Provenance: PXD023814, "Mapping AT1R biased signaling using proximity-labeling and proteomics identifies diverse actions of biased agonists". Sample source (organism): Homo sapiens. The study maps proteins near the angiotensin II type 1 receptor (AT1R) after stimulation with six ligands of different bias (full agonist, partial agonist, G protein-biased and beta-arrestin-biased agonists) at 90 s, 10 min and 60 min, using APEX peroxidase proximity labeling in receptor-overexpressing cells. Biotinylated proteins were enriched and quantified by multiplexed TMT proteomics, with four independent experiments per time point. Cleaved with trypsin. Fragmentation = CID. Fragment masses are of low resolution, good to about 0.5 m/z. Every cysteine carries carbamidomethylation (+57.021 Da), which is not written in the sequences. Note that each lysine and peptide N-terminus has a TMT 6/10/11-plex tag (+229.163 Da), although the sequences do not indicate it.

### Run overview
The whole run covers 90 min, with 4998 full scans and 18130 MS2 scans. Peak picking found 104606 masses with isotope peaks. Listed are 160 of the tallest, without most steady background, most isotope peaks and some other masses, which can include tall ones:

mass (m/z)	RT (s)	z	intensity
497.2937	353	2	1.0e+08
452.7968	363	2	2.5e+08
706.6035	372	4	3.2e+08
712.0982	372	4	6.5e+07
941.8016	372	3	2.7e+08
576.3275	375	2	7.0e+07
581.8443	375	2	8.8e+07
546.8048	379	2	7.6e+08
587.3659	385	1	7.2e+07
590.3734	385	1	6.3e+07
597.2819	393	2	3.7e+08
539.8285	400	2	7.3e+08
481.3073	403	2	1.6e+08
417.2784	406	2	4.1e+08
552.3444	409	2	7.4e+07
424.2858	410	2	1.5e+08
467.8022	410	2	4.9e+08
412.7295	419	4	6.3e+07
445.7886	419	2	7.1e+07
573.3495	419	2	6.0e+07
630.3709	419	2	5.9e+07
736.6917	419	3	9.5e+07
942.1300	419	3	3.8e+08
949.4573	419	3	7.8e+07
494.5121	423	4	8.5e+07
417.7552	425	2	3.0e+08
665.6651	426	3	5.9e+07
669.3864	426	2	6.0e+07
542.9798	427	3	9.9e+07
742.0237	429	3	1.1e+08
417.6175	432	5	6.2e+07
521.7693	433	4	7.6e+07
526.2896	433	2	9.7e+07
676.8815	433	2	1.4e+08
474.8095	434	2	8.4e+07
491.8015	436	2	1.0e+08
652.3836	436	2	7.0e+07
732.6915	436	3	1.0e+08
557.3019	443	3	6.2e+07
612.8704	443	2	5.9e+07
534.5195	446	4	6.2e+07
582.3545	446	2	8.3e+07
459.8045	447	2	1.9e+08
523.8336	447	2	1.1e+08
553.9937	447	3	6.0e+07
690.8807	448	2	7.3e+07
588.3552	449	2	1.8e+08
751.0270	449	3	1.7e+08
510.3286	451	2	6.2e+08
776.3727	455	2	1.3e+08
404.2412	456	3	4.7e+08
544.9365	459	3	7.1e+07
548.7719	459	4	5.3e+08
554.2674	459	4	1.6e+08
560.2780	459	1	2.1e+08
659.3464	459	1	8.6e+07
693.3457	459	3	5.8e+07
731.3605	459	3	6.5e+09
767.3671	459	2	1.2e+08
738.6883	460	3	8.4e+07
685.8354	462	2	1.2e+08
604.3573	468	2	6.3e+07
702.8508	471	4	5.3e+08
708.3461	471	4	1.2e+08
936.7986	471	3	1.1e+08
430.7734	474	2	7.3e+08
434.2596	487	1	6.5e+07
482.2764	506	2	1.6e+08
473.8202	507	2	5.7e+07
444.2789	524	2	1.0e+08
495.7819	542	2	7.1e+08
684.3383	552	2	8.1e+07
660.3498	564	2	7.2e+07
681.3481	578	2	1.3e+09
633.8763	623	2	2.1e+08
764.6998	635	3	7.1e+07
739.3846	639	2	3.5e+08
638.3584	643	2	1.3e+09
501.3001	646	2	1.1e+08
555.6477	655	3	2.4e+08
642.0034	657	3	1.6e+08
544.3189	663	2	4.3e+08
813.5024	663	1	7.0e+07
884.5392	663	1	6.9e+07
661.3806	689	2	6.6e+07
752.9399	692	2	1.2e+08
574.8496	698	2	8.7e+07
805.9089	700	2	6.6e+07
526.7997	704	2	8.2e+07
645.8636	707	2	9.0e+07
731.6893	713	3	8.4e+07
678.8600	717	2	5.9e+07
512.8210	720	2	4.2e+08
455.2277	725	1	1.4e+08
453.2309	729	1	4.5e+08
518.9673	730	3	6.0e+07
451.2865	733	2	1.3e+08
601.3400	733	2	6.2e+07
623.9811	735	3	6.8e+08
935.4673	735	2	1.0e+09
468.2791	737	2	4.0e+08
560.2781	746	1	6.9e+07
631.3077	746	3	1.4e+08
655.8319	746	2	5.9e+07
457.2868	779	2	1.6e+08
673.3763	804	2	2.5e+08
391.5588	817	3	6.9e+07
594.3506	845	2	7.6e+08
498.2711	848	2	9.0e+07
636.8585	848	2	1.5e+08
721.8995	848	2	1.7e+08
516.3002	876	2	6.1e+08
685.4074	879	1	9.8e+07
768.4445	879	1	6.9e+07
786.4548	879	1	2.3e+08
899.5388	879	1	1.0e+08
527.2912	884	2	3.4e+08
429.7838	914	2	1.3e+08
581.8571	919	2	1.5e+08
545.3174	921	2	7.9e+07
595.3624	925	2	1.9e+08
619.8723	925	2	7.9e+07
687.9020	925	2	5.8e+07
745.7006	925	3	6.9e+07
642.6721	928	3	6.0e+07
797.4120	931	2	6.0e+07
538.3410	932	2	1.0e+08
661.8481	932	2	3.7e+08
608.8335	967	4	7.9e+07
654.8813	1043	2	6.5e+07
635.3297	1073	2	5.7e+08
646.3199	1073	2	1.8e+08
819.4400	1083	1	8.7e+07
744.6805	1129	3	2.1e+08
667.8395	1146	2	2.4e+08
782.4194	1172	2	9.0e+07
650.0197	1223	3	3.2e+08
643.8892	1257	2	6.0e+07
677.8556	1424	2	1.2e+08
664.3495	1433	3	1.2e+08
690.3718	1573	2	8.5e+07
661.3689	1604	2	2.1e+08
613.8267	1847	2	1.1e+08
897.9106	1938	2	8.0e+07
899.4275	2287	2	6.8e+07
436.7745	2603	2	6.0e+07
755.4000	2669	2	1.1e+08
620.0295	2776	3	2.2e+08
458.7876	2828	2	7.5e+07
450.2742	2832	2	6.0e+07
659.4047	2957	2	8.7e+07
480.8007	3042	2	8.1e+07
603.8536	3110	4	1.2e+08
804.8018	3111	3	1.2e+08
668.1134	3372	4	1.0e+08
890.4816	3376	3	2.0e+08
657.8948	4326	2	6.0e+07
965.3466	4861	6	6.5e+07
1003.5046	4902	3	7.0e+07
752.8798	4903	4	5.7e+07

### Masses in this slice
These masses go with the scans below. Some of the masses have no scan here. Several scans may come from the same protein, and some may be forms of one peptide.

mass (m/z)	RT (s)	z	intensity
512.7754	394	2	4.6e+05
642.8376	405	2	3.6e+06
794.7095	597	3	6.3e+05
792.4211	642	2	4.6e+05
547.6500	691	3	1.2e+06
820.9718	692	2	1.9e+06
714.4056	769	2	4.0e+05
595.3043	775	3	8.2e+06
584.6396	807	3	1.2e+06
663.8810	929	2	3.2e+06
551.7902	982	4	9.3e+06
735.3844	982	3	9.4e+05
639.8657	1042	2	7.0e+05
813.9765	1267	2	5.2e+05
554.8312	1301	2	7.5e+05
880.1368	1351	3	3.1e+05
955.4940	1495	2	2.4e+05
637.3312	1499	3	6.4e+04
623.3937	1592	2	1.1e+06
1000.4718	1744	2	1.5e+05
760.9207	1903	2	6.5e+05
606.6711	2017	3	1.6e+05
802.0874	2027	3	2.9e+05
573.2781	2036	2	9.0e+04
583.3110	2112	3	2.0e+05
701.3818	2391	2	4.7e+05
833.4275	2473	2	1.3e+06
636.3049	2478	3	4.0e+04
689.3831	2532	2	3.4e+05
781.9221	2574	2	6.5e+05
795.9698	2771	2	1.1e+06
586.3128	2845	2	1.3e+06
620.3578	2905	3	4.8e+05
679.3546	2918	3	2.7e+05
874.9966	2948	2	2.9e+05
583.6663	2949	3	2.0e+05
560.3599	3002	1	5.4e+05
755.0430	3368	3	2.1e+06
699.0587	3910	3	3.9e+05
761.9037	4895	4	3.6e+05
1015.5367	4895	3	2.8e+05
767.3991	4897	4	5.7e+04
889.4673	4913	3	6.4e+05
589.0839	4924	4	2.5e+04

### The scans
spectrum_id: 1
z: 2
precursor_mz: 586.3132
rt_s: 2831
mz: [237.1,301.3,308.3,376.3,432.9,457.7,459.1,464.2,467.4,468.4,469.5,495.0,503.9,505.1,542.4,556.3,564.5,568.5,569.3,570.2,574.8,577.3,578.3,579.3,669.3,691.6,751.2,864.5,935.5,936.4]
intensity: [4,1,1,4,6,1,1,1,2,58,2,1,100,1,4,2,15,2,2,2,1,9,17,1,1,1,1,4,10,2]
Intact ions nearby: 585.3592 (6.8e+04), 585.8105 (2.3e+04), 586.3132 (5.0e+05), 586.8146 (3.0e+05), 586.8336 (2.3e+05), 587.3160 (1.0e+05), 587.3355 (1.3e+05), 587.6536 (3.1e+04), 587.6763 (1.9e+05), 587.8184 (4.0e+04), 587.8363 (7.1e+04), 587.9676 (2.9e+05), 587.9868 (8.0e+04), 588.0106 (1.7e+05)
Peptide matches:
  AYSEALAAF, fairly confident, 90%
Source protein: Pyruvate carboxylase, mitochondrial (PC, P11498)
Ions assigned:
mz,ion
935.5,b(7)
577.3,precursor-H2O^2
864.5,b(6)
237.1,y(2)
936.4,b(7) M+1

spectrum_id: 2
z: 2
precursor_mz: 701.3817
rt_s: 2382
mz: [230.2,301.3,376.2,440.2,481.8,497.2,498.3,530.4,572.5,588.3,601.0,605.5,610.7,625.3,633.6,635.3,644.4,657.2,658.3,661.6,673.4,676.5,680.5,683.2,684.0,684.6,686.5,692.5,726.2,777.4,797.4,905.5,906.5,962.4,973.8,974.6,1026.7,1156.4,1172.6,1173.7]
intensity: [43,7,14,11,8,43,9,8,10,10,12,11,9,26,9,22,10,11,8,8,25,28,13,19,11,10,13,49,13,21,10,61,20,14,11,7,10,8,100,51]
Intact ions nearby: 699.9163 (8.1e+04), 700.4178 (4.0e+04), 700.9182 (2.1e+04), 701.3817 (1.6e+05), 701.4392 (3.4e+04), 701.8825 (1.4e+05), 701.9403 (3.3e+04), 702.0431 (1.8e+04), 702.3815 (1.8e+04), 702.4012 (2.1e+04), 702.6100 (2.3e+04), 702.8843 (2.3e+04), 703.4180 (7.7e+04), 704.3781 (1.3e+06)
Peptide matches:
  DFIATQGPLPN, confident, 99%
Source protein: Receptor-type tyrosine-protein phosphatase eta (PTPRJ, Q12913)
Ions assigned:
mz,ion
1172.6,b(9)
905.5,b(6)
1173.7,b(9) M+1
692.5,precursor-H2O^2
497.2,y(5)
230.2,y(2)
676.5,b(4)
625.3,y(6)
777.4,b(5)
906.5,b(6) M+1
962.4,b(7)
726.2,y(7)
440.2,y(4)
605.5,b(3)
588.3,b(3)-NH3
797.4,y(8)
498.3,y(5) M+1
481.8,b(7)^2

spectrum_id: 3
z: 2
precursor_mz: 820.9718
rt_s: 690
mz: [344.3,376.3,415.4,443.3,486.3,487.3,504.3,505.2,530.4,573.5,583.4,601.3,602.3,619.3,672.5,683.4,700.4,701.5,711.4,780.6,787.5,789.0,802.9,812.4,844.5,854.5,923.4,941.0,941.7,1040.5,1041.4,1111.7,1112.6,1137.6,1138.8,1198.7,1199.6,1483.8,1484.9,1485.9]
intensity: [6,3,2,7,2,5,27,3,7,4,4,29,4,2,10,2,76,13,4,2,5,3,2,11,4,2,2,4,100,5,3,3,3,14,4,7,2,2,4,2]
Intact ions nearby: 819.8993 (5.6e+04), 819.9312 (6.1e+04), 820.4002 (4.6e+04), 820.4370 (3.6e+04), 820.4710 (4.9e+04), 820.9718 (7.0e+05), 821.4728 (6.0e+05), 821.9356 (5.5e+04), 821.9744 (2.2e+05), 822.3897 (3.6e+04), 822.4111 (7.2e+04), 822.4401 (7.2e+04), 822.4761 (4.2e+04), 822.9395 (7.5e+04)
Peptide matches:
  NVSAVPGPADQK, confident, 99%
Source protein: Centrosome-associated protein ALMS1 (ALMS1, Q8TCU4)
Ions assigned:
mz,ion
941.7,y(7)
700.4,b(5)
601.3,b(4)
504.3,y(2)
1137.6,b(10)
701.5,b(5) M+1
672.5,a(5)
443.3,b(2)
530.4,b(3)
1198.7,y(10)
344.3,b(1)
787.5,y(5)
1040.5,y(8)
487.3,y(2)-NH3
1138.8,b(10) M+1
844.5,y(6)
583.4,b(4)-H2O
573.5,a(4)
505.2,y(2) M+1
1111.7,y(9)
1041.4,y(8) M+1
376.3,y(1)
619.3,y(3)
415.4,a(2)
683.4,b(5)-NH3
1199.6,y(10) M+1
854.5,b(7)
486.3,y(2)-H2O

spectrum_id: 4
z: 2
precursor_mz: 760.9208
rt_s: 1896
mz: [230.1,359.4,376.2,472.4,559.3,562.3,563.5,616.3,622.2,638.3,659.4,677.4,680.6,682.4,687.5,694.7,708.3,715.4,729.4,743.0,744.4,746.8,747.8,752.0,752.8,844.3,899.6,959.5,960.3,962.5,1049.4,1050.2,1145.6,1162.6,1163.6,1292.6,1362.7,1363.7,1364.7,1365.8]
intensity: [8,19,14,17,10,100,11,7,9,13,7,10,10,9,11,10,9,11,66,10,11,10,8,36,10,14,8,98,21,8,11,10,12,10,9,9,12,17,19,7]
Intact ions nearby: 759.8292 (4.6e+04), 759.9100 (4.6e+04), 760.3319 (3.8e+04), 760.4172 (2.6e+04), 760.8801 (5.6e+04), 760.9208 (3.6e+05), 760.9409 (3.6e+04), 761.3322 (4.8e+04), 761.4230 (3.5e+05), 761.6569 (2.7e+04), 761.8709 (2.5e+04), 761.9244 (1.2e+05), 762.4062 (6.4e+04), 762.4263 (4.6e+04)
Peptide matches:
  EISGVEDWK, confident, 99%
Source protein: M-phase phosphoprotein 9 (MPHOSPH9, Q99550)
Ions assigned:
mz,ion
562.3,y(2)
959.5,b(7)
752.0,precursor-H2O^2
960.3,b(7) M+1
359.4,b(1) or y(1)-NH3
472.4,b(2)
376.2,y(1)
844.3,b(6)
1145.6,b(8)
715.4,b(5)
563.5,y(2) M+1
1049.4,y(7)
677.4,y(3)
559.3,b(3)
1162.6,y(8)
1163.6,y(8) M+1
962.5,y(6)
616.3,b(4)
659.4,y(3)-H2O

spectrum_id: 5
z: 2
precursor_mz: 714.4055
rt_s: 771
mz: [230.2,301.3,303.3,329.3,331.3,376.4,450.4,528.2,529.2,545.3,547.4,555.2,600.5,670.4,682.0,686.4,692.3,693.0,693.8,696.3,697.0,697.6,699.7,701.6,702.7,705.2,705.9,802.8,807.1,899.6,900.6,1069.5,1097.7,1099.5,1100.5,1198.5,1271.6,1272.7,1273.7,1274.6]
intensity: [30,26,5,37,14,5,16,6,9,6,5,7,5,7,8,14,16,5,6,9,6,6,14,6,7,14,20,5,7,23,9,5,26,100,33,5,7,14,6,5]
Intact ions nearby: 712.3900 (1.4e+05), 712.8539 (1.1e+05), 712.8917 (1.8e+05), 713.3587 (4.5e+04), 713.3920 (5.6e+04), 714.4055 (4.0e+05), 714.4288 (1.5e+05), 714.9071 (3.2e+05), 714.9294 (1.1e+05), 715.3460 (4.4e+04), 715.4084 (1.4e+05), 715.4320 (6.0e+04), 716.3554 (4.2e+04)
Peptide matches:
  VPEVVQTSSPR, fairly confident, 90%
Source protein: Paralemmin-3 (PALM3, A6NDB9)
Ions assigned:
mz,ion
1099.5,y(10)
329.3,b(1)
1100.5,y(10) M+1
301.3,a(1)
705.2,precursor-H2O^2
529.2,y(5)-H2O
555.2,b(3)
1069.5,b(8)
547.4,y(5)

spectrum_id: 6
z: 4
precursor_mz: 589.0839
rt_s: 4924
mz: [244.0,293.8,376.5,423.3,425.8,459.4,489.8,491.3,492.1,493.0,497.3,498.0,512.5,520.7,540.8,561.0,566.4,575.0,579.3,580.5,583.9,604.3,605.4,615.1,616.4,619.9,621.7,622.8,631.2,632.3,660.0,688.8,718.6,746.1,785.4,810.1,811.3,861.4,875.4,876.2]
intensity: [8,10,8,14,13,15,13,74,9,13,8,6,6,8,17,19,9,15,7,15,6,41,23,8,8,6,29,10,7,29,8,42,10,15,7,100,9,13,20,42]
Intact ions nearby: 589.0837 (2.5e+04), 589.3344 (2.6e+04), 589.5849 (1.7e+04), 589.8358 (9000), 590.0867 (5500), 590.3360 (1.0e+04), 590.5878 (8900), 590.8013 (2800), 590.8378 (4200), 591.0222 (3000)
Peptide matches:
  HLQIEIEGLIDQMIDK, confident, 99%
Source protein: Protein diaphanous homolog 1 (DIAPH1, O60610)
Ions assigned:
mz,ion
810.1,b(12)^2
491.3,y(2)
688.8,b(10)^2
604.3,y(3)
632.3,b(9)^2
875.4,b(13)^2
746.1,b(11)^2
489.8,y(6)^2
425.8,b(5)^2
566.4,b(8)-H2O^2
376.5,y(1)
631.2,y(9)^2

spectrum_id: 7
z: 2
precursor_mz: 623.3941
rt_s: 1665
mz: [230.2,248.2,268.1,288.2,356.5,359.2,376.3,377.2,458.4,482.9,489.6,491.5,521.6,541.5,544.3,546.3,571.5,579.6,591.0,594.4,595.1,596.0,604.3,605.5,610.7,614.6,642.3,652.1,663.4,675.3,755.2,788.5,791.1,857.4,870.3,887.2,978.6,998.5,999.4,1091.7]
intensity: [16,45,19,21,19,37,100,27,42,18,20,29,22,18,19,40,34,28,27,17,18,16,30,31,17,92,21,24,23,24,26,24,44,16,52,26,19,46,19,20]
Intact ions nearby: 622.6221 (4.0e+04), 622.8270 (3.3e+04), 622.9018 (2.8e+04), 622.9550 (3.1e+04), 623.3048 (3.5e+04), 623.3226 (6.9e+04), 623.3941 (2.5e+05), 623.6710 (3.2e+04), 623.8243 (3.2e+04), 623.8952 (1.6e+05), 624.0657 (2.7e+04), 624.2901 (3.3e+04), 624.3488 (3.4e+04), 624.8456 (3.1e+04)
Peptide matches:
  EVLAIDK, fairly confident, 85%
  EVIALDK, doubtful, 10%
These differ only by I and L, which have the same mass.
Source protein: TBC1 domain family member 8B (TBC1D8B, Q0IIM8) (or a close relative)
Ions assigned under the best match:
mz,ion
376.3,y(1)
614.6,precursor-H2O^2
870.3,b(6)
458.4,b(2)
359.2,b(1)
571.5,b(3)
604.3,y(3)
377.2,y(1) M+1
788.5,y(5)
675.3,y(4)
642.3,b(4)

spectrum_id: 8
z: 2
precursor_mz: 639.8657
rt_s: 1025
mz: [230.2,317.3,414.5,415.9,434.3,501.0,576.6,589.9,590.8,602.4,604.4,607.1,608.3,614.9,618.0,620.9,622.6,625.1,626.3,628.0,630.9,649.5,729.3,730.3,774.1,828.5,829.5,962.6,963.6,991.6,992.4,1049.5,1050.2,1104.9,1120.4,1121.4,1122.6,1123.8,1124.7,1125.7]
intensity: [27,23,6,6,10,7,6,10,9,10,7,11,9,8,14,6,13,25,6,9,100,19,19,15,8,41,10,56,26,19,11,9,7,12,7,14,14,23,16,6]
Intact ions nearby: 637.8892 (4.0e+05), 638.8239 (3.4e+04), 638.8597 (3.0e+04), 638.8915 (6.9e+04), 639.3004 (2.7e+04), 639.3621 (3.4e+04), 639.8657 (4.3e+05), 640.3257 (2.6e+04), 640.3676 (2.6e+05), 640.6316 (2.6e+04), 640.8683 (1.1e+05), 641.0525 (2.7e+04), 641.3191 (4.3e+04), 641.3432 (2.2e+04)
Peptide matches:
  SPSEVVYLR, confident, 99%
Source protein: Metal transporter CNNM1 (CNNM1, Q9NRU3)
Ions assigned:
mz,ion
630.9,precursor-H2O^2
962.6,y(8)
828.5,b(6)
963.6,y(8) M+1
317.3,b(1)
991.6,b(7)
729.3,b(5)
649.5,y(5)
992.4,b(7) M+1
434.3,y(3)-NH3
829.5,b(6) M+1
602.4,a(4)

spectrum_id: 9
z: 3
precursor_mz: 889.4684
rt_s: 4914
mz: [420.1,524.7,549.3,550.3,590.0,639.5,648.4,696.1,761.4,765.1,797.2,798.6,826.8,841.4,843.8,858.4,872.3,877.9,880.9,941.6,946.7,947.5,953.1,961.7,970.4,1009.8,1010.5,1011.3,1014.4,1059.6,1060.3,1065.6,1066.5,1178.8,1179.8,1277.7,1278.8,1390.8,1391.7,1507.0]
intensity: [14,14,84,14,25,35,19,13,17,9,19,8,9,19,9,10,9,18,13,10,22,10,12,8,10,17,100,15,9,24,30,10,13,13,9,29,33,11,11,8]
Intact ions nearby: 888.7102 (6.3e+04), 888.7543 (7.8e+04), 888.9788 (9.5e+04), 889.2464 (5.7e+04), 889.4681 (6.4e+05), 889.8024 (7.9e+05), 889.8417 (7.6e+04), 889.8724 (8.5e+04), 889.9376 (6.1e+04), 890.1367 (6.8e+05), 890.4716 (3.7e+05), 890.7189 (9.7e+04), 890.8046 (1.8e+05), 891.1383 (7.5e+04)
Peptide matches:
  DILTYTELVLDSQGQLVEMNR, fairly confident, 90%
Source protein: Acetyl-CoA carboxylase 2 (ACACB, O00763)
Ions assigned:
mz,ion
1010.5,b(16)^2
549.3,y(4)
1277.7,b(9)
1059.6,b(17)^2
946.7,y(8)
648.4,y(5)
797.2,b(12)^2
761.4,y(6)
550.3,y(4) M+1
420.1,y(3)
696.1,b(10)^2
1178.8,b(8)
1391.7,b(10) M+1
1390.8,b(10)
947.5,y(8) M+1
1065.6,b(7)
1179.8,b(8) M+1

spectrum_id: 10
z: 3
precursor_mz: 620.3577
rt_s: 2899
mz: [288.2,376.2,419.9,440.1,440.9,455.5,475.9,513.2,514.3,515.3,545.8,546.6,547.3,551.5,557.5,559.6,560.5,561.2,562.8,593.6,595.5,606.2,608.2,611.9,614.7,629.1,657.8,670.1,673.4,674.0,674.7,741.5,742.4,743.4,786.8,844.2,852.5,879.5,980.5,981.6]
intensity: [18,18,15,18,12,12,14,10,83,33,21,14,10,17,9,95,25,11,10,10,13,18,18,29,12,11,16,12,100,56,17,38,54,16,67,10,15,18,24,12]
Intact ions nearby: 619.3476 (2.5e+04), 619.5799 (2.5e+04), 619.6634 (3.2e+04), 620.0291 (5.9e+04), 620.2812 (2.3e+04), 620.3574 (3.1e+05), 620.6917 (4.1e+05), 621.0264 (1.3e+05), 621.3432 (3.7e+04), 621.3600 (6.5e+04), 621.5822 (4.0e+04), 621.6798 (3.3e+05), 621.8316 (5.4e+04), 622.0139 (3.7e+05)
Peptide matches:
  VVEIAPAAHLDPQ(+0.98)LR, confident, 98%
Source protein: Pyruvate carboxylase, mitochondrial (PC, P11498)
Ions assigned:
mz,ion
673.4,b(11)^2
559.6,b(9)^2
514.3,y(4)
786.8,b(13)^2
742.4,y(6)
741.5,b(5)
515.3,y(4) M+1
980.5,b(8)
440.1,y(7)^2
288.2,y(2)
879.5,y(7)
743.4,y(6) M+1
475.9,y(8)^2
595.5,y(11)^2
614.7,precursor-H2O^3
455.5,b(7)^2
981.6,b(8) M+1
557.5,b(3)

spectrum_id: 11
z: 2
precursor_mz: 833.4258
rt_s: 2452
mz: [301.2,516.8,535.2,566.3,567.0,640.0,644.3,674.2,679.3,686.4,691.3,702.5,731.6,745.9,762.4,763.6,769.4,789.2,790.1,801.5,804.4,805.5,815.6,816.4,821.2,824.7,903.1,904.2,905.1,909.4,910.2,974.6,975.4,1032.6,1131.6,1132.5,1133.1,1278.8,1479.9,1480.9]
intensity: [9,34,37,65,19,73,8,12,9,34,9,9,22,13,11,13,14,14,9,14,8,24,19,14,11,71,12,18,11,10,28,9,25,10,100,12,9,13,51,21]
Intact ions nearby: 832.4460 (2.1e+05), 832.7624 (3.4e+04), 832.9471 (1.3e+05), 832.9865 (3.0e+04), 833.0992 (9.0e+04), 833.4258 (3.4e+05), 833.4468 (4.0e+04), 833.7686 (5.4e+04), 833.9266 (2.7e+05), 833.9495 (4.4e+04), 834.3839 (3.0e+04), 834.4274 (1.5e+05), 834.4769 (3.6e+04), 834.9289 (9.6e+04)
Peptide matches:
  AQQEFAAGVFSNPA, confident, 99%
Source protein: Secretory carrier-associated membrane protein 3 (SCAMP3, O14828)
Ions assigned:
mz,ion
1131.6,b(9)
824.7,precursor-H2O^2
1479.9,b(12)
535.2,y(5)
686.4,b(4)
975.4,b(7)
805.5,a(5)
1480.9,b(12) M+1
815.6,b(5)-H2O or y(9)-H2O
1278.8,b(10)
1132.5,b(9) M+1
674.2,y(7)-NH3
762.4,y(8)
1032.6,b(8)
301.2,y(3) or b(1)
691.3,y(7)

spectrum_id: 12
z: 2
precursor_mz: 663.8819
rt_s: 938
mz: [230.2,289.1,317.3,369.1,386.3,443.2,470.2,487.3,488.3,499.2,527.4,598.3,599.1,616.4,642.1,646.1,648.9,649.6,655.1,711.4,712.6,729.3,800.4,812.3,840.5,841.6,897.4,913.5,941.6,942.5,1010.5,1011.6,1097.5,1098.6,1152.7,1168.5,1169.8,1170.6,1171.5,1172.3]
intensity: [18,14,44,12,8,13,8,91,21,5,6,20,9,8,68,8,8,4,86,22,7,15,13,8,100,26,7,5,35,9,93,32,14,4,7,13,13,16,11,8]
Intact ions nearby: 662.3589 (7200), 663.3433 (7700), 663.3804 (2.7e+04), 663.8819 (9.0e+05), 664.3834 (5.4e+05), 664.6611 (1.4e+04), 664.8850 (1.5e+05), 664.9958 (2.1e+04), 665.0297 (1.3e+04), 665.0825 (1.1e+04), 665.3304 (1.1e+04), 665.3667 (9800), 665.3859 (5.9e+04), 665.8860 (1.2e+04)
Peptide matches:
  SPLALETPNR, confident, 99%
Source protein: Terminal uridylyltransferase 4 (TUT4, Q5TAX3)
Ions assigned:
mz,ion
840.5,b(6)
1010.5,y(9)
487.3,y(4)
655.1,precursor-H2O^2
317.3,b(1)
941.6,b(7)
1011.6,y(9) M+1
841.6,b(6) M+1
711.4,b(5)
488.3,y(4) M+1
598.3,b(4)
729.3,y(6)
289.1,y(2)
800.4,y(7)
369.1,y(3)-NH3
942.5,b(7) M+1
616.4,y(5)
470.2,y(4)-NH3
712.6,b(5) M+1
1152.7,b(9)
527.4,b(3)
499.2,a(3)

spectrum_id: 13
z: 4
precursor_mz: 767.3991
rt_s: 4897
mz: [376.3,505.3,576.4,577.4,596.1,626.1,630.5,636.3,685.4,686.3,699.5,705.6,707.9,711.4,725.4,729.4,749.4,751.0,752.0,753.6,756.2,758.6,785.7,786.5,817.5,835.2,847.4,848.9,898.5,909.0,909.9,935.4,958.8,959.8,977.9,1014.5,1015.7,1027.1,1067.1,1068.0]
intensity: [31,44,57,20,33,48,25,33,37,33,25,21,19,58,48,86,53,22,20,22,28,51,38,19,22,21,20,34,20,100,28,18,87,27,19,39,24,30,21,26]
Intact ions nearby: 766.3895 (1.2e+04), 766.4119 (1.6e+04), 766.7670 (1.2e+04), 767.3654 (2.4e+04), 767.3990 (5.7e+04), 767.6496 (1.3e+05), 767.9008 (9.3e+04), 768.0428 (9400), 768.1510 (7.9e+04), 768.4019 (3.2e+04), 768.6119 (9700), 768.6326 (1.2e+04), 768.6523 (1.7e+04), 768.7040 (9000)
Peptide matches:
  DPDVNMLHVFVLGEWQPIEYGK with a sodium ion in place of a proton (+21.982 Da); the site is not settled, fairly confident, 90%
Source protein: Acyl-CoA 6-desaturase (FADS2, O95864)
Ions assigned:
mz,ion
909.0,y(13)^2
958.8,y(14)^2
729.4,y(10)^2
576.4,b(8)^2
725.4,y(4)
626.1,b(9)^2
1014.5,b(7)
785.7,y(11)^2
685.4,y(15)^3
596.1,y(3)
376.3,y(1)
1027.1,y(15)^2
699.5,b(10)^2
935.4,y(6)

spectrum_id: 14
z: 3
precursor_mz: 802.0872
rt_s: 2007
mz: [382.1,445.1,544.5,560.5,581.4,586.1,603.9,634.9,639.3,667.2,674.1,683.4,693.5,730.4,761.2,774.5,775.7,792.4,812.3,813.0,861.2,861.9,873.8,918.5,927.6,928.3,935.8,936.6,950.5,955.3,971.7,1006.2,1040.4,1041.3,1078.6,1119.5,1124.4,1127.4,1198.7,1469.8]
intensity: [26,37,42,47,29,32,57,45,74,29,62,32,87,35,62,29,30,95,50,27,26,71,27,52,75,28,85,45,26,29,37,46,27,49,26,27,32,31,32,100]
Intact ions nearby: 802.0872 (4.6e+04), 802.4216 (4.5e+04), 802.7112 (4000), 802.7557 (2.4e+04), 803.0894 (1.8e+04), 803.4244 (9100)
Peptide matches:
  QRPVPQPSSASLDEYTLMR, fairly confident, 90%
Source protein: Insulin receptor substrate 2 (IRS2, Q9Y4H2)
Ions assigned:
mz,ion
1469.8,y(13)
693.5,b(4)-NH3
927.6,y(7)
639.3,b(10)^2
861.9,b(14)^2
674.1,b(11)-H2O^2
603.9,b(9)^2
812.3,y(6)
560.5,b(8)^2
1198.7,y(10)
683.4,y(5)

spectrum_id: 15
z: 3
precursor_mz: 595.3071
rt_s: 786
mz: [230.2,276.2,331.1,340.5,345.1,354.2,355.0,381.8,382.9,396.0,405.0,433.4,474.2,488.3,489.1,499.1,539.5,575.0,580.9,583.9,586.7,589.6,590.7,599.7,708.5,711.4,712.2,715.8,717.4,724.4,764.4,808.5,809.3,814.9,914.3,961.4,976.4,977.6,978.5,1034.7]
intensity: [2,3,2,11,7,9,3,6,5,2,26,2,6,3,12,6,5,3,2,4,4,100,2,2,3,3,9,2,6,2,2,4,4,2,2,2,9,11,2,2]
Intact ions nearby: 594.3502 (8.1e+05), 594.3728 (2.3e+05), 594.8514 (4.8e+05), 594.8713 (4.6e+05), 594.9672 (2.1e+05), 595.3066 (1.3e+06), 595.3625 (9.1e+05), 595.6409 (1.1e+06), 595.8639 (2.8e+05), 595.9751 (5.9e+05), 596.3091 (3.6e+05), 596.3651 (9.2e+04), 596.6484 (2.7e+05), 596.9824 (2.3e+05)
Peptide matches:
  DQPHTPAWNAVYR, fairly confident, 90%
Source protein: Cadherin-2 (CDH2, P19022)
Ions assigned:
mz,ion
589.6,precursor-H2O^3
405.0,y(6)^2 or b(5)^2
489.1,y(8)^2 or b(7)^2
354.2,b(4)^2
976.4,y(8) or b(7)
345.1,b(1)
711.4,y(12)-H2O^2

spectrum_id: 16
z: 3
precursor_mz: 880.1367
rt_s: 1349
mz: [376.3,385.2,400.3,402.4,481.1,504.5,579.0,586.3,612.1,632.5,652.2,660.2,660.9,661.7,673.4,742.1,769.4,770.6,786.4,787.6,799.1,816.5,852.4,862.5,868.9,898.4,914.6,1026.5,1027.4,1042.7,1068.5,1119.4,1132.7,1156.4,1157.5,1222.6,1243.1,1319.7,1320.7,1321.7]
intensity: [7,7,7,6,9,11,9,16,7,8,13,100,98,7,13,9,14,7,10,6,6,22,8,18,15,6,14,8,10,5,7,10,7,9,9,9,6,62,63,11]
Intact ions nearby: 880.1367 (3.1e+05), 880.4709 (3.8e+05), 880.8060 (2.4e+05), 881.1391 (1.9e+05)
Peptide matches:
  GDALSLQQNYPPVQEHQQK, confident, 99%
Source protein: Protein FAM171A1 (FAM171A1, Q5VUB5)
Ions assigned:
mz,ion
660.2,b(10)^2 or y(9)^2
1319.7,y(9) or b(10)
586.3,b(4)
914.6,b(7)
769.4,y(4)
673.4,b(5)
504.5,y(2)
786.4,b(6)
1027.4,y(15)^2
1119.4,y(17)^2
579.0,b(9)^2
742.1,y(10)^2
1156.4,b(9)
1222.6,y(8)
632.5,y(3)
1026.5,y(6)
770.6,y(4) M+1
612.1,y(8)^2
376.3,y(1)
1068.5,b(17)^2
402.4,b(2)
898.4,y(5)
799.1,y(11)^2
787.6,b(6) M+1
1042.7,b(8)

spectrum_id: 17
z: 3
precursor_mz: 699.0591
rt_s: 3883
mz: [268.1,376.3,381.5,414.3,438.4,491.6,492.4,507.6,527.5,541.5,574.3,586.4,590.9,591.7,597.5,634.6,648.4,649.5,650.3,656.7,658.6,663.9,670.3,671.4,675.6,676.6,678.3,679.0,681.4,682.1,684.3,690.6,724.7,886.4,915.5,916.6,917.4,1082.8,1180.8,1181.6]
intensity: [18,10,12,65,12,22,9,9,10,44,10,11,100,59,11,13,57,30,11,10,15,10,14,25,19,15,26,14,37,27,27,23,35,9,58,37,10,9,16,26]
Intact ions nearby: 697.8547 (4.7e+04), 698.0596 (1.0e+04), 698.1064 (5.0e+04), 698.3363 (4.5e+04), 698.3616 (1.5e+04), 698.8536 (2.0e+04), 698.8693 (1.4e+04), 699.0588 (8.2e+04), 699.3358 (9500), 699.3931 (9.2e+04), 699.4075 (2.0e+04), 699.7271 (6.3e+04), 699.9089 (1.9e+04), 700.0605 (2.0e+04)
Peptide matches:
  ASPSPTDPVVPAVPIGPPPA, tentative, 60%
Source protein: Pyruvate carboxylase, mitochondrial (PC, P11498), if the peptide is right
Ions assigned:
mz,ion
590.9,b(10)^2
915.5,y(10)
648.4,y(7)
541.5,b(9)^2
916.6,y(10) M+1
724.7,b(13)^2
649.5,y(7) M+1
1180.8,b(10)
438.4,y(5)

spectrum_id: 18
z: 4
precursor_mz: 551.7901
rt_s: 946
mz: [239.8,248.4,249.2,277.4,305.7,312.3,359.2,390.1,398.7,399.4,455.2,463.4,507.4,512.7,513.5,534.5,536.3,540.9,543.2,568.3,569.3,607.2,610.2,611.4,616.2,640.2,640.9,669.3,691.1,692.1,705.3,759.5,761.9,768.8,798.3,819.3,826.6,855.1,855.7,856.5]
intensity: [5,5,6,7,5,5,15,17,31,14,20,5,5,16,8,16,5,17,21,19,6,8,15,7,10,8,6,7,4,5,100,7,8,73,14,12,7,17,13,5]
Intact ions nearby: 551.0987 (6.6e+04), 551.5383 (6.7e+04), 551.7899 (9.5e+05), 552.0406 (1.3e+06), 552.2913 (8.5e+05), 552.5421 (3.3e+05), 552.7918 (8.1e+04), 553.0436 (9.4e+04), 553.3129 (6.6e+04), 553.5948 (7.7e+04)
Peptide matches:
  GPALTPIRDEEWGGHSPR, confident, 99%
Source protein: Lipolysis-stimulated lipoprotein receptor (LSR, Q86X29)
Ions assigned:
mz,ion
705.3,b(11)^2
768.8,y(13)^2
398.7,y(7)^2
455.2,b(3)
568.3,b(4)
855.1,b(14)^2
512.7,y(13)^3
610.2,y(6)
359.2,y(3)
798.3,b(12)^2
819.3,y(14)^2
616.2,b(15)^3
669.3,b(5)
611.4,y(6) M+1
826.6,b(13)^2
569.3,b(4) M+1
305.7,y(6)^2

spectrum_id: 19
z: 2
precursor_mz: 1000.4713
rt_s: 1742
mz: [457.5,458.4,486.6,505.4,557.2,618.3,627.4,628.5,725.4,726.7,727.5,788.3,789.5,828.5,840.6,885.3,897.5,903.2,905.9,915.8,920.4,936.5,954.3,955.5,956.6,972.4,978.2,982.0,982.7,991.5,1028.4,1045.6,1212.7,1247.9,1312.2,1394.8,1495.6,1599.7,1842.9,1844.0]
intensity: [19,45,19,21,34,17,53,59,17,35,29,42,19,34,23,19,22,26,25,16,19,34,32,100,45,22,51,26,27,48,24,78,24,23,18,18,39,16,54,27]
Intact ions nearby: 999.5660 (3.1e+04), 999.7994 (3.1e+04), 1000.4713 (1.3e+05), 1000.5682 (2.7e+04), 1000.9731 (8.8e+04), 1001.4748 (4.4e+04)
Peptide matches:
  FQTFSDQEGLGCPER, confident, 99%
Source protein: Centrosomal protein of 72 kDa (CEP72, Q9P209)
Ions assigned:
mz,ion
955.5,b(6)
1045.6,y(9)
991.5,precursor-H2O^2
956.6,b(6) M+1
788.3,y(7)
1495.6,y(13)
1212.7,b(8)
1028.4,y(9)-NH3
840.6,b(5)
1247.9,y(11)
505.4,b(2)
789.5,y(7) M+1
1394.8,y(12)
725.4,a(4)
618.3,y(5)
1599.7,b(12)

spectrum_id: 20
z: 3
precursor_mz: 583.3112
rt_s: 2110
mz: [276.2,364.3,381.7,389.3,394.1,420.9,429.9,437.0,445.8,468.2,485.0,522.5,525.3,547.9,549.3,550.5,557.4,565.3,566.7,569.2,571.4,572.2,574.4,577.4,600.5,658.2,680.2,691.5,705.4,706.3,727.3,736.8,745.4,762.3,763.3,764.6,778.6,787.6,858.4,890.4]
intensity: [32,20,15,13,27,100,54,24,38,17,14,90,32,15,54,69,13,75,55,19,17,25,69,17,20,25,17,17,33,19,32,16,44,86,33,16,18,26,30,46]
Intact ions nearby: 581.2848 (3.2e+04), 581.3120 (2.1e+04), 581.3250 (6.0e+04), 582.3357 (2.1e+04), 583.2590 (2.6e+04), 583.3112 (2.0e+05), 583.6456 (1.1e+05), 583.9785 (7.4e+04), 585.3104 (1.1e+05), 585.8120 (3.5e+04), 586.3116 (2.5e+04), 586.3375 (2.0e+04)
Peptide matches:
  EGLESLQGGVCLTR, confident, 99%
Source protein: Ephrin-B3 (EFNB3, Q15768)
Ions assigned:
mz,ion
522.5,b(8)^2
762.3,y(7)
549.3,y(4)
890.4,y(8)
745.4,b(5)
445.8,y(8)^2
763.3,y(7) M+1
705.4,y(6)
276.2,y(2)
858.4,b(6)
787.6,b(13)^2
600.5,b(10)^2
706.3,y(6) M+1
778.6,b(13)-H2O^2
577.4,precursor-H2O^3
680.2,b(11)^2
736.8,b(12)^2
381.7,y(7)^2
389.3,y(3)

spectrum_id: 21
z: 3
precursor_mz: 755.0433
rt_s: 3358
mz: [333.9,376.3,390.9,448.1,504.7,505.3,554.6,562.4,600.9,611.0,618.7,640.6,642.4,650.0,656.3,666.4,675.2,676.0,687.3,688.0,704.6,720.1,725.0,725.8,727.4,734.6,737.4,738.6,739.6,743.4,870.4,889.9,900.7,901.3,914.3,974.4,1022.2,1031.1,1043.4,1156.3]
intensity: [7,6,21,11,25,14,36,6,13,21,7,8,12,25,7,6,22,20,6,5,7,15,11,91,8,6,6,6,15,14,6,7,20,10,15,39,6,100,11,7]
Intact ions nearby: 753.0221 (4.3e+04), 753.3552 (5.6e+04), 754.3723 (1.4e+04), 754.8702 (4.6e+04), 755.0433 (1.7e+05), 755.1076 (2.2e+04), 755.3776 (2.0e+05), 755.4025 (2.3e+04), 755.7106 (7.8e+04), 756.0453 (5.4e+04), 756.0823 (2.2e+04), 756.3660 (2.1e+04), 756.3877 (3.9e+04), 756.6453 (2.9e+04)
Peptide matches: unknown

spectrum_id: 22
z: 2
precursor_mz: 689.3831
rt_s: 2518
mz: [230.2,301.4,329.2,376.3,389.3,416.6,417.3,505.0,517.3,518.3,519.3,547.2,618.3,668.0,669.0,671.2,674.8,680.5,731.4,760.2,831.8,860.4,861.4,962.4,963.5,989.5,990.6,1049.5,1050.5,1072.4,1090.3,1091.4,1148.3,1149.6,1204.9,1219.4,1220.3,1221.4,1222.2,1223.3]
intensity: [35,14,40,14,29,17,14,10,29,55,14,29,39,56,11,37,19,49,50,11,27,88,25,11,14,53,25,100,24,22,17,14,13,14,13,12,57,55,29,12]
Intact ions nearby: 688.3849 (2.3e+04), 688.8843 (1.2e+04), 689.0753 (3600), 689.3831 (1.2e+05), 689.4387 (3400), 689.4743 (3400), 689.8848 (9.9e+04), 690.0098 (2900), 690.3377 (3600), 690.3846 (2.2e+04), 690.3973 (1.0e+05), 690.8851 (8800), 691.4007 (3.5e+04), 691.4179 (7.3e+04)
Peptide matches:
  VSMALEETLR, confident, 99%
Source protein: Centrosome-associated protein ALMS1 (ALMS1, Q8TCU4)
Ions assigned:
mz,ion
1049.5,y(9)
860.4,b(6)
518.3,y(4)
989.5,b(7)
731.4,b(5)
680.5,precursor-H2O^2
329.2,b(1)
618.3,b(4)
389.3,y(3)
547.2,b(3)
861.4,b(6) M+1
990.6,b(7) M+1
1050.5,y(9) M+1
416.6,y(7)^2
301.4,a(1)
962.4,y(8)

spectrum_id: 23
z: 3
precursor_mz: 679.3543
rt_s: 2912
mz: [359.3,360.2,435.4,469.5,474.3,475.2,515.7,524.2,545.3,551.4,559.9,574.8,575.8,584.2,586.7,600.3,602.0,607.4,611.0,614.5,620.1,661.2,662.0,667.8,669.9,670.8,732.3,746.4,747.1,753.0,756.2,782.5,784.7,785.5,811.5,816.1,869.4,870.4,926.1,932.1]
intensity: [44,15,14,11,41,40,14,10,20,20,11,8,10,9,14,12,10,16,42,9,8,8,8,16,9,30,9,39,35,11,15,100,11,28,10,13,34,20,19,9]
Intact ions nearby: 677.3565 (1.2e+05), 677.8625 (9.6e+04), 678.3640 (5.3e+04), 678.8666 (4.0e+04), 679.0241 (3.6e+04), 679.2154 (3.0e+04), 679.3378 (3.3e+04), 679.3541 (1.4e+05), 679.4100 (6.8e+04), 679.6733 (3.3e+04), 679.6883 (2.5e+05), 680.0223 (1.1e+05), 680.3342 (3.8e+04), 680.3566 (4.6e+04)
Peptide matches:
  GVVEAAISYTGDVADPSR, fairly confident, 90%
Source protein: Pyruvate carboxylase, mitochondrial (PC, P11498)
Ions assigned:
mz,ion
359.3,y(3)
611.0,b(10)^2
474.3,y(4)
746.4,b(13)^2
869.4,b(7)
870.4,b(7) M+1
545.3,y(5)
551.4,b(9)-H2O^2
756.2,b(6)
360.2,y(3) M+1
602.0,b(10)-H2O^2
584.2,y(11)^2
614.5,b(4)

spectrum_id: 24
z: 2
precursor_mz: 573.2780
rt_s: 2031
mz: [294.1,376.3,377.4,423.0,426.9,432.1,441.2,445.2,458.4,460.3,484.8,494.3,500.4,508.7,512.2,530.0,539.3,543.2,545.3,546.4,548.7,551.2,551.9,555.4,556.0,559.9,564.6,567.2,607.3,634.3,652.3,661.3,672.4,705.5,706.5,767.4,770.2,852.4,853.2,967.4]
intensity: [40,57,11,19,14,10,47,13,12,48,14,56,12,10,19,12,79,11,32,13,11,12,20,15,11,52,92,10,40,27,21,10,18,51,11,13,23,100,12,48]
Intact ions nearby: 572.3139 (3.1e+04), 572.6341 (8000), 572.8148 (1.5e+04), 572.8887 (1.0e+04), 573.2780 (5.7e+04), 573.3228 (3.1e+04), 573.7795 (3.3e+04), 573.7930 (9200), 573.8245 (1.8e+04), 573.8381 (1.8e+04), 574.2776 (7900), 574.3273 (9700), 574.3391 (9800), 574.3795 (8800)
Peptide matches:
  GLYAAFDC, fairly confident, 95%
Source protein: Pyruvate carboxylase, mitochondrial (PC, P11498)
Ions assigned:
mz,ion
852.4,b(6)
564.6,precursor-H2O^2
705.5,b(5)
967.4,b(7)
441.2,y(3)
294.1,y(2)
545.3,b(3)-H2O
634.3,b(4)
512.2,y(4)
546.4,b(3)-H2O M+1
706.5,b(5) M+1

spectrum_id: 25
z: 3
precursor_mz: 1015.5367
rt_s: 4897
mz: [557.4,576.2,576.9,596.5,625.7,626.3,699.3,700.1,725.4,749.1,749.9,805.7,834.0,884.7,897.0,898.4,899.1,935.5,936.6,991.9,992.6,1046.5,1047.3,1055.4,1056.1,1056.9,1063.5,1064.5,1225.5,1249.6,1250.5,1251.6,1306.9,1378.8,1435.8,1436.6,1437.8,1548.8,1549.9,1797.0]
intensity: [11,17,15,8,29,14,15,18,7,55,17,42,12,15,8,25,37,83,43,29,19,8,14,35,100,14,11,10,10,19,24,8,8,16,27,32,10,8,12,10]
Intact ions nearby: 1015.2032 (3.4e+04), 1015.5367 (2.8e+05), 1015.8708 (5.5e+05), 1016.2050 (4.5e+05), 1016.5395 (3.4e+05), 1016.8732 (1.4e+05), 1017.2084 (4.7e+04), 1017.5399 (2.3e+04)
Relative to scan 13, this peptide measures about 21.98 Da lighter. Shared peaks include scan 13's b(8)^2, b(9)^2, b(10)^2, y(3), y(4) and y(6).
Peptide matches:
  DPDVNMLHVFVLGEWQPIEYGK, confident, 99%
Source protein: Acyl-CoA 6-desaturase (FADS2, O95864)
Ions assigned:
mz,ion
935.5,y(6)
749.1,b(11)^2
936.6,y(6) M+1
805.7,b(12)^2
1055.4,b(16)^2
991.9,b(15)^2
1435.8,y(10)
898.4,b(14)^2 or y(13)^2
1250.5,b(9)
1249.6,y(8)
576.2,b(8)^2
1378.8,y(9)
699.3,b(10)^2
626.3,b(9)^2
834.0,b(13)^2
1063.5,y(7)
557.4,b(3)
1225.5,b(19)^2
1548.8,y(11)
1046.5,y(7)-NH3 or b(16)-H2O^2
596.5,y(3)
1306.9,b(20)^2
1251.6,b(9) M+1
725.4,y(4)

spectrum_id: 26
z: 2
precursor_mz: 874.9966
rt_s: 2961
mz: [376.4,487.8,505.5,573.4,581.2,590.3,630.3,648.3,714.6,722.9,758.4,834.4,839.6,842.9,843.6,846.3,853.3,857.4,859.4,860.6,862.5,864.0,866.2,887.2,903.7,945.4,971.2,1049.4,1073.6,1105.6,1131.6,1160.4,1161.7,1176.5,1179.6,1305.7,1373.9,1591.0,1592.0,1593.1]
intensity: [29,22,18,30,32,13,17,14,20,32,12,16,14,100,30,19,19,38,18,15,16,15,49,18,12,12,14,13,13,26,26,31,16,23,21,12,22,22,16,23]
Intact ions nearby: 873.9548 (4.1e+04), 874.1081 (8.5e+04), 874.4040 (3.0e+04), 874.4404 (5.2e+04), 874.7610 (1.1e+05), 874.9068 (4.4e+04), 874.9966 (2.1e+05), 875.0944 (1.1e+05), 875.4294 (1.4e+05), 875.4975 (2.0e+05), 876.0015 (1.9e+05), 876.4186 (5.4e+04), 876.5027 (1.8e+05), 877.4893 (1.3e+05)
Peptide matches:
  TLEANEMLLEK, confident, 99%
Source protein: Myomegalin (PDE4DIP, Q5VU43)
Ions assigned:
mz,ion
866.2,precursor-H2O^2
573.4,b(3)
376.4,y(1)
1105.6,y(7)
1131.6,b(8)
1176.5,y(8)
1373.9,b(10)
505.5,y(2)
862.5,y(5)
758.4,b(5)
1305.7,y(9)

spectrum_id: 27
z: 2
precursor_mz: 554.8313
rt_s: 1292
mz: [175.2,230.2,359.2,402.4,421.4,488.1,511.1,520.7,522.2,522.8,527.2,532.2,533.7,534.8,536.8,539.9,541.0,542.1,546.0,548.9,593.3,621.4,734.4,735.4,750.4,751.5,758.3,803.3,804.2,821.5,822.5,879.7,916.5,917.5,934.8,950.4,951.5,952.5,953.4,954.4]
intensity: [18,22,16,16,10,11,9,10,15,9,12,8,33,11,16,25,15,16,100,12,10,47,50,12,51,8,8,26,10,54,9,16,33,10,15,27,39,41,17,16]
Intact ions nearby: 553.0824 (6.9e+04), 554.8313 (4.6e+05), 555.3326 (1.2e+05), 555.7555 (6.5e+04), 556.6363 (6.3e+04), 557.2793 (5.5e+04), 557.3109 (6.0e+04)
Peptide matches:
  EYVISIR, confident, 99%
Source protein: Terminal uridylyltransferase 4 (TUT4, Q5TAX3)
Ions assigned:
mz,ion
546.0,precursor-H2O^2
821.5,b(5)
750.4,y(6)
734.4,b(4)
621.4,b(3)
916.5,b(6)-H2O
175.2,y(1)
359.2,b(1)
522.2,b(2)
735.4,b(4) M+1
917.5,b(6)-H2O M+1
822.5,b(5) M+1
751.5,y(6) M+1

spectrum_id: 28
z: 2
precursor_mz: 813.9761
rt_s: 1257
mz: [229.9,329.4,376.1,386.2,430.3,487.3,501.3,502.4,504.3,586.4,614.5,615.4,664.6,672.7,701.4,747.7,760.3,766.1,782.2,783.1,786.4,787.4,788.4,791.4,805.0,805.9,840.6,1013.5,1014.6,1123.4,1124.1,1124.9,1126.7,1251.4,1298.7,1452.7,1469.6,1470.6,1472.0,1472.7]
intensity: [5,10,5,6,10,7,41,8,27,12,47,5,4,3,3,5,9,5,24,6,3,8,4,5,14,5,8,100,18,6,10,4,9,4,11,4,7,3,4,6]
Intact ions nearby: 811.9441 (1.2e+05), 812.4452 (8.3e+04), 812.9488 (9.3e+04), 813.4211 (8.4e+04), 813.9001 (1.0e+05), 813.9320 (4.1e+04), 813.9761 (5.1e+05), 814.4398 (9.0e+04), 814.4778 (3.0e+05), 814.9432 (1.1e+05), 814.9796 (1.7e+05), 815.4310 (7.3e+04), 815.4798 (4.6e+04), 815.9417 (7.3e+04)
Peptide matches:
  VTAIPEPADQK, confident, 99%
Source protein: Centrosome-associated protein ALMS1 (ALMS1, Q8TCU4)
Ions assigned:
mz,ion
1013.5,y(7)
614.5,b(4)
501.3,b(3)
504.3,y(2)
1014.6,y(7) M+1
805.0,precursor-H2O^2
586.4,a(4)
1298.7,y(10)
430.3,b(2)
329.4,b(1)
1126.7,y(8)
502.4,b(3) M+1
787.4,y(5)
840.6,b(6)
487.3,y(2)-NH3
615.4,b(4) M+1
788.4,y(5) M+1

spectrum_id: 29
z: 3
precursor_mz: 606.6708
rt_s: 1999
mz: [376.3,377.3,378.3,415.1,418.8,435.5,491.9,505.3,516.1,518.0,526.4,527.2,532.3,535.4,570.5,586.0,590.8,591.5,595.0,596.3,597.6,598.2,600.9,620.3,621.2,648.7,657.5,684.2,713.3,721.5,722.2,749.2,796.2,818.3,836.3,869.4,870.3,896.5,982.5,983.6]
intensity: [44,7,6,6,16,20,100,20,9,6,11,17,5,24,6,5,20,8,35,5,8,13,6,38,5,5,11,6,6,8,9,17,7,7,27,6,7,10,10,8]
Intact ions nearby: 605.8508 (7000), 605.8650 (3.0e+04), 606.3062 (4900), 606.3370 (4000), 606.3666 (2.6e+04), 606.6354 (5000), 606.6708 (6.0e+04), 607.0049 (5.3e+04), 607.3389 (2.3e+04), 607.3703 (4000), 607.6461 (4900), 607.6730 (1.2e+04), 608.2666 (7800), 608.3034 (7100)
Peptide matches:
  NLLNANLSEDEK, confident, 99%
Source protein: Ankyrin repeat domain-containing protein 26 (ANKRD26, Q9UPS8)
Ions assigned:
mz,ion
491.9,b(7)^2
376.3,y(1)
620.3,y(3)
836.3,y(5)
535.4,b(8)^2
590.8,b(9)-H2O^2
435.5,b(6)^2
505.3,y(2)
749.2,y(4)
418.8,y(5)^2
526.4,b(8)-H2O^2
657.5,b(10)^2
982.5,b(7)
722.2,b(11)^2
818.3,y(5)-H2O
377.3,y(1) M+1
869.4,b(6)
684.2,b(4)
532.3,y(7)^2
621.2,y(3) M+1

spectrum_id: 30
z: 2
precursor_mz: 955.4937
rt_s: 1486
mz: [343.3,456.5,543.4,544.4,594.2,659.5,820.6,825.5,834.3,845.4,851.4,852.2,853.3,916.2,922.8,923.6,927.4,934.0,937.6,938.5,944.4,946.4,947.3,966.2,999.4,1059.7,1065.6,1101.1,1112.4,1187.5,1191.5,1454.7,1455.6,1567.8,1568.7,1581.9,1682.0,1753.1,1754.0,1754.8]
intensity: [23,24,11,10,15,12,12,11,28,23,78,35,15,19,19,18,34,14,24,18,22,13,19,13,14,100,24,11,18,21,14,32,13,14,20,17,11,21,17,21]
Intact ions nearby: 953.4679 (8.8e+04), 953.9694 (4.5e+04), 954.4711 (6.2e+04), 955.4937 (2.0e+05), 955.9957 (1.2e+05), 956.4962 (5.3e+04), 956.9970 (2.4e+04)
Peptide matches:
  LISSSQVDQETGFNR, confident, 99%
Source protein: E3 ubiquitin-protein ligase Praja-2 (PJA2, O43164)
Ions assigned:
mz,ion
1059.7,b(8)
851.4,y(7)
927.4,b(7)-NH3
1454.7,y(13)
456.5,b(2)
1065.6,y(9)
845.4,b(6)
343.3,b(1)
944.4,b(7)
1187.5,b(9)
594.2,y(5)
1567.8,y(14)
946.4,precursor-H2O^2
966.2,y(8)
1455.6,y(13) M+1
543.4,b(3)

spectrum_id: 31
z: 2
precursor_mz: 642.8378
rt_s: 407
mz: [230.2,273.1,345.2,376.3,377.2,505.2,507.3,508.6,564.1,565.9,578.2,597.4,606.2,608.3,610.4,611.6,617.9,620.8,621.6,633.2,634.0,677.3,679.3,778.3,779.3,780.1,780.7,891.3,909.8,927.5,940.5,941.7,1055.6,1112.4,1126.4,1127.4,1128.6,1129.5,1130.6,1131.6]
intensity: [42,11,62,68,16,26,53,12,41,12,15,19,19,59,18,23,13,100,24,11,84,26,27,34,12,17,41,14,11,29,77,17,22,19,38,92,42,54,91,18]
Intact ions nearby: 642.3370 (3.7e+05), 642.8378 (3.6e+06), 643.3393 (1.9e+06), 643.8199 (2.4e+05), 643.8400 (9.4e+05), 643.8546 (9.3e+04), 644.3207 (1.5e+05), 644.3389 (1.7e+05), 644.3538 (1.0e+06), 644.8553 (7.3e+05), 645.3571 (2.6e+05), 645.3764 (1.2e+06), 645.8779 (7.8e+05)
Peptide matches:
  DCTATMK, confident, 99%
Source protein: Pyruvate carboxylase, mitochondrial (PC, P11498)
Ions assigned:
mz,ion
634.0,precursor-H2O^2
940.5,y(6)
376.3,y(1)
345.2,b(1)
608.3,y(3)
507.3,y(2)
778.3,b(5)
679.3,y(4)
677.3,b(4)
505.2,b(2)
606.2,b(3)
377.2,y(1) M+1
578.2,a(3)
891.3,b(6)-H2O
779.3,b(5) M+1

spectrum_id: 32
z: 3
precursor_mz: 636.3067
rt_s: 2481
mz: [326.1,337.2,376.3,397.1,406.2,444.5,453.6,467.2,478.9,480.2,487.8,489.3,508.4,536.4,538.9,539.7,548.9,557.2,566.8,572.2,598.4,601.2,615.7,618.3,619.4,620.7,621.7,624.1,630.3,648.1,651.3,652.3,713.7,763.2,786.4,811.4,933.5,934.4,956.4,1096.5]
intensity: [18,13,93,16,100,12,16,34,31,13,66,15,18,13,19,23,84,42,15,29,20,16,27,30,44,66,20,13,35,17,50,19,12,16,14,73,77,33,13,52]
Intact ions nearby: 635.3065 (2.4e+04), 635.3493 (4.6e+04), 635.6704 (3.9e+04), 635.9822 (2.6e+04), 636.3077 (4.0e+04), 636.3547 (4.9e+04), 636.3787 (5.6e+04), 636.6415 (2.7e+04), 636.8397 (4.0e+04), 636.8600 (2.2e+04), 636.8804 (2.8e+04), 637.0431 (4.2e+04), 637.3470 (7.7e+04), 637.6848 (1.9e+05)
Peptide matches:
  DLVNDFYCDCK, confident, 99%
Source protein: Protein jagged-1 (JAG1, P78504)
Ions assigned:
mz,ion
406.2,y(4)^2
376.3,y(1)
548.9,b(7)^2
933.5,b(6)
811.4,y(4)
487.8,y(5)^2
1096.5,b(7)
651.3,y(3)
557.2,b(3)
630.3,precursor-H2O^3
467.2,b(6)^2
934.4,b(6) M+1
539.7,b(7)-H2O^2
652.3,y(3) M+1
786.4,b(5)
536.4,y(2)

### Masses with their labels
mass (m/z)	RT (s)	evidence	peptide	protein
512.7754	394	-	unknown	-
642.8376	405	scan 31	DCTATMK	PC
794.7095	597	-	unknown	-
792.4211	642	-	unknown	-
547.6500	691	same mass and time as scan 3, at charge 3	NVSAVPGPADQK	ALMS1
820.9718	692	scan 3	NVSAVPGPADQK	ALMS1
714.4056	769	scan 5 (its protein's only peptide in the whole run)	VPEVVQTSSPR	PALM3 (rests on one peptide)
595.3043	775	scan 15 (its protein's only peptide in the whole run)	DQPHTPAWNAVYR	CDH2 (rests on one peptide)
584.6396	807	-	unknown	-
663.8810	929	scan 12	SPLALETPNR	TUT4
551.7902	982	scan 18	GPALTPIRDEEWGGHSPR	LSR
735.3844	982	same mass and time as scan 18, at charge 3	GPALTPIRDEEWGGHSPR	LSR
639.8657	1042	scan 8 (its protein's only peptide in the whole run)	SPSEVVYLR	CNNM1 (rests on one peptide)
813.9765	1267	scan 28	VTAIPEPADQK	ALMS1
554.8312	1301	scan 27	EYVISIR	TUT4
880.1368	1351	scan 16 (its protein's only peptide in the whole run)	GDALSLQQNYPPVQEHQQK	FAM171A1 (rests on one peptide)
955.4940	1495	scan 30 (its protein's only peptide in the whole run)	LISSSQVDQETGFNR	PJA2 (rests on one peptide)
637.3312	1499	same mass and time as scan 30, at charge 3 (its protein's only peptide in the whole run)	LISSSQVDQETGFNR	PJA2 (rests on one peptide)
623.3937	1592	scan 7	EVLAIDK	TBC1D8B (or a close relative)
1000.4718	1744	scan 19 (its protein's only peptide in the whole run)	FQTFSDQEGLGCPER	CEP72 (rests on one peptide)
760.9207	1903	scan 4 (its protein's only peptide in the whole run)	EISGVEDWK	MPHOSPH9 (rests on one peptide)
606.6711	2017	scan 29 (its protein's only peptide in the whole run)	NLLNANLSEDEK	ANKRD26 (rests on one peptide)
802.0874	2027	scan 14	QRPVPQPSSASLDEYTLMR	IRS2
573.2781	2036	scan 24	GLYAAFDC	PC
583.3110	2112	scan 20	EGLESLQGGVCLTR	EFNB3
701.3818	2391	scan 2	DFIATQGPLPN	PTPRJ
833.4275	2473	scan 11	AQQEFAAGVFSNPA	SCAMP3
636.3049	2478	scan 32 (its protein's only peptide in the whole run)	DLVNDFYCDCK	JAG1 (rests on one peptide)
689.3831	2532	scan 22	VSMALEETLR	ALMS1
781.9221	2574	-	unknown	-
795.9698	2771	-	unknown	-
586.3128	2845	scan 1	AYSEALAAF	PC
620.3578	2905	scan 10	VVEIAPAAHLDPQ(+0.98)LR	PC
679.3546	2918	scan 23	GVVEAAISYTGDVADPSR	PC
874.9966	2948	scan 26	TLEANEMLLEK	PDE4DIP
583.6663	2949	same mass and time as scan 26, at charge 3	TLEANEMLLEK	PDE4DIP
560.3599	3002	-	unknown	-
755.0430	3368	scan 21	unknown	-
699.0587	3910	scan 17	ASPSPTDPVVPAVPIGPPPA (uncertain)	PC, if the peptide is right
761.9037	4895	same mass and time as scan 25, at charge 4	DPDVNMLHVFVLGEWQPIEYGK	FADS2
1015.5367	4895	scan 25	DPDVNMLHVFVLGEWQPIEYGK	FADS2
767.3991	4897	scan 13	DPDVNMLHVFVLGEWQPIEYGK and a sodium ion in place of a proton (+21.982 Da), position not fixed by the fragments	FADS2
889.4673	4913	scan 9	DILTYTELVLDSQGQLVEMNR	ACACB
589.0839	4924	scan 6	HLQIEIEGLIDQMIDK	DIAPH1

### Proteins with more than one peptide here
- Scans 1, 10, 23, 24 and 31: 5 peptides of Pyruvate carboxylase, mitochondrial (PC, P11498). These scans cover residues 220-228, 274-288, 698-715 and 843-855 of its 1178 residues. Scan 17 may belong here too.
- Scans 3, 22 and 28: 3 peptides of Centrosome-associated protein ALMS1 (ALMS1, Q8TCU4). These scans cover residues 554-564, 1312-1323 and 2370-2379 of its 4168 residues.
- Scans 12 and 27: 2 peptides of Terminal uridylyltransferase 4 (TUT4, Q5TAX3). These scans cover residues 617-626 and 1204-1210 of its 1644 residues.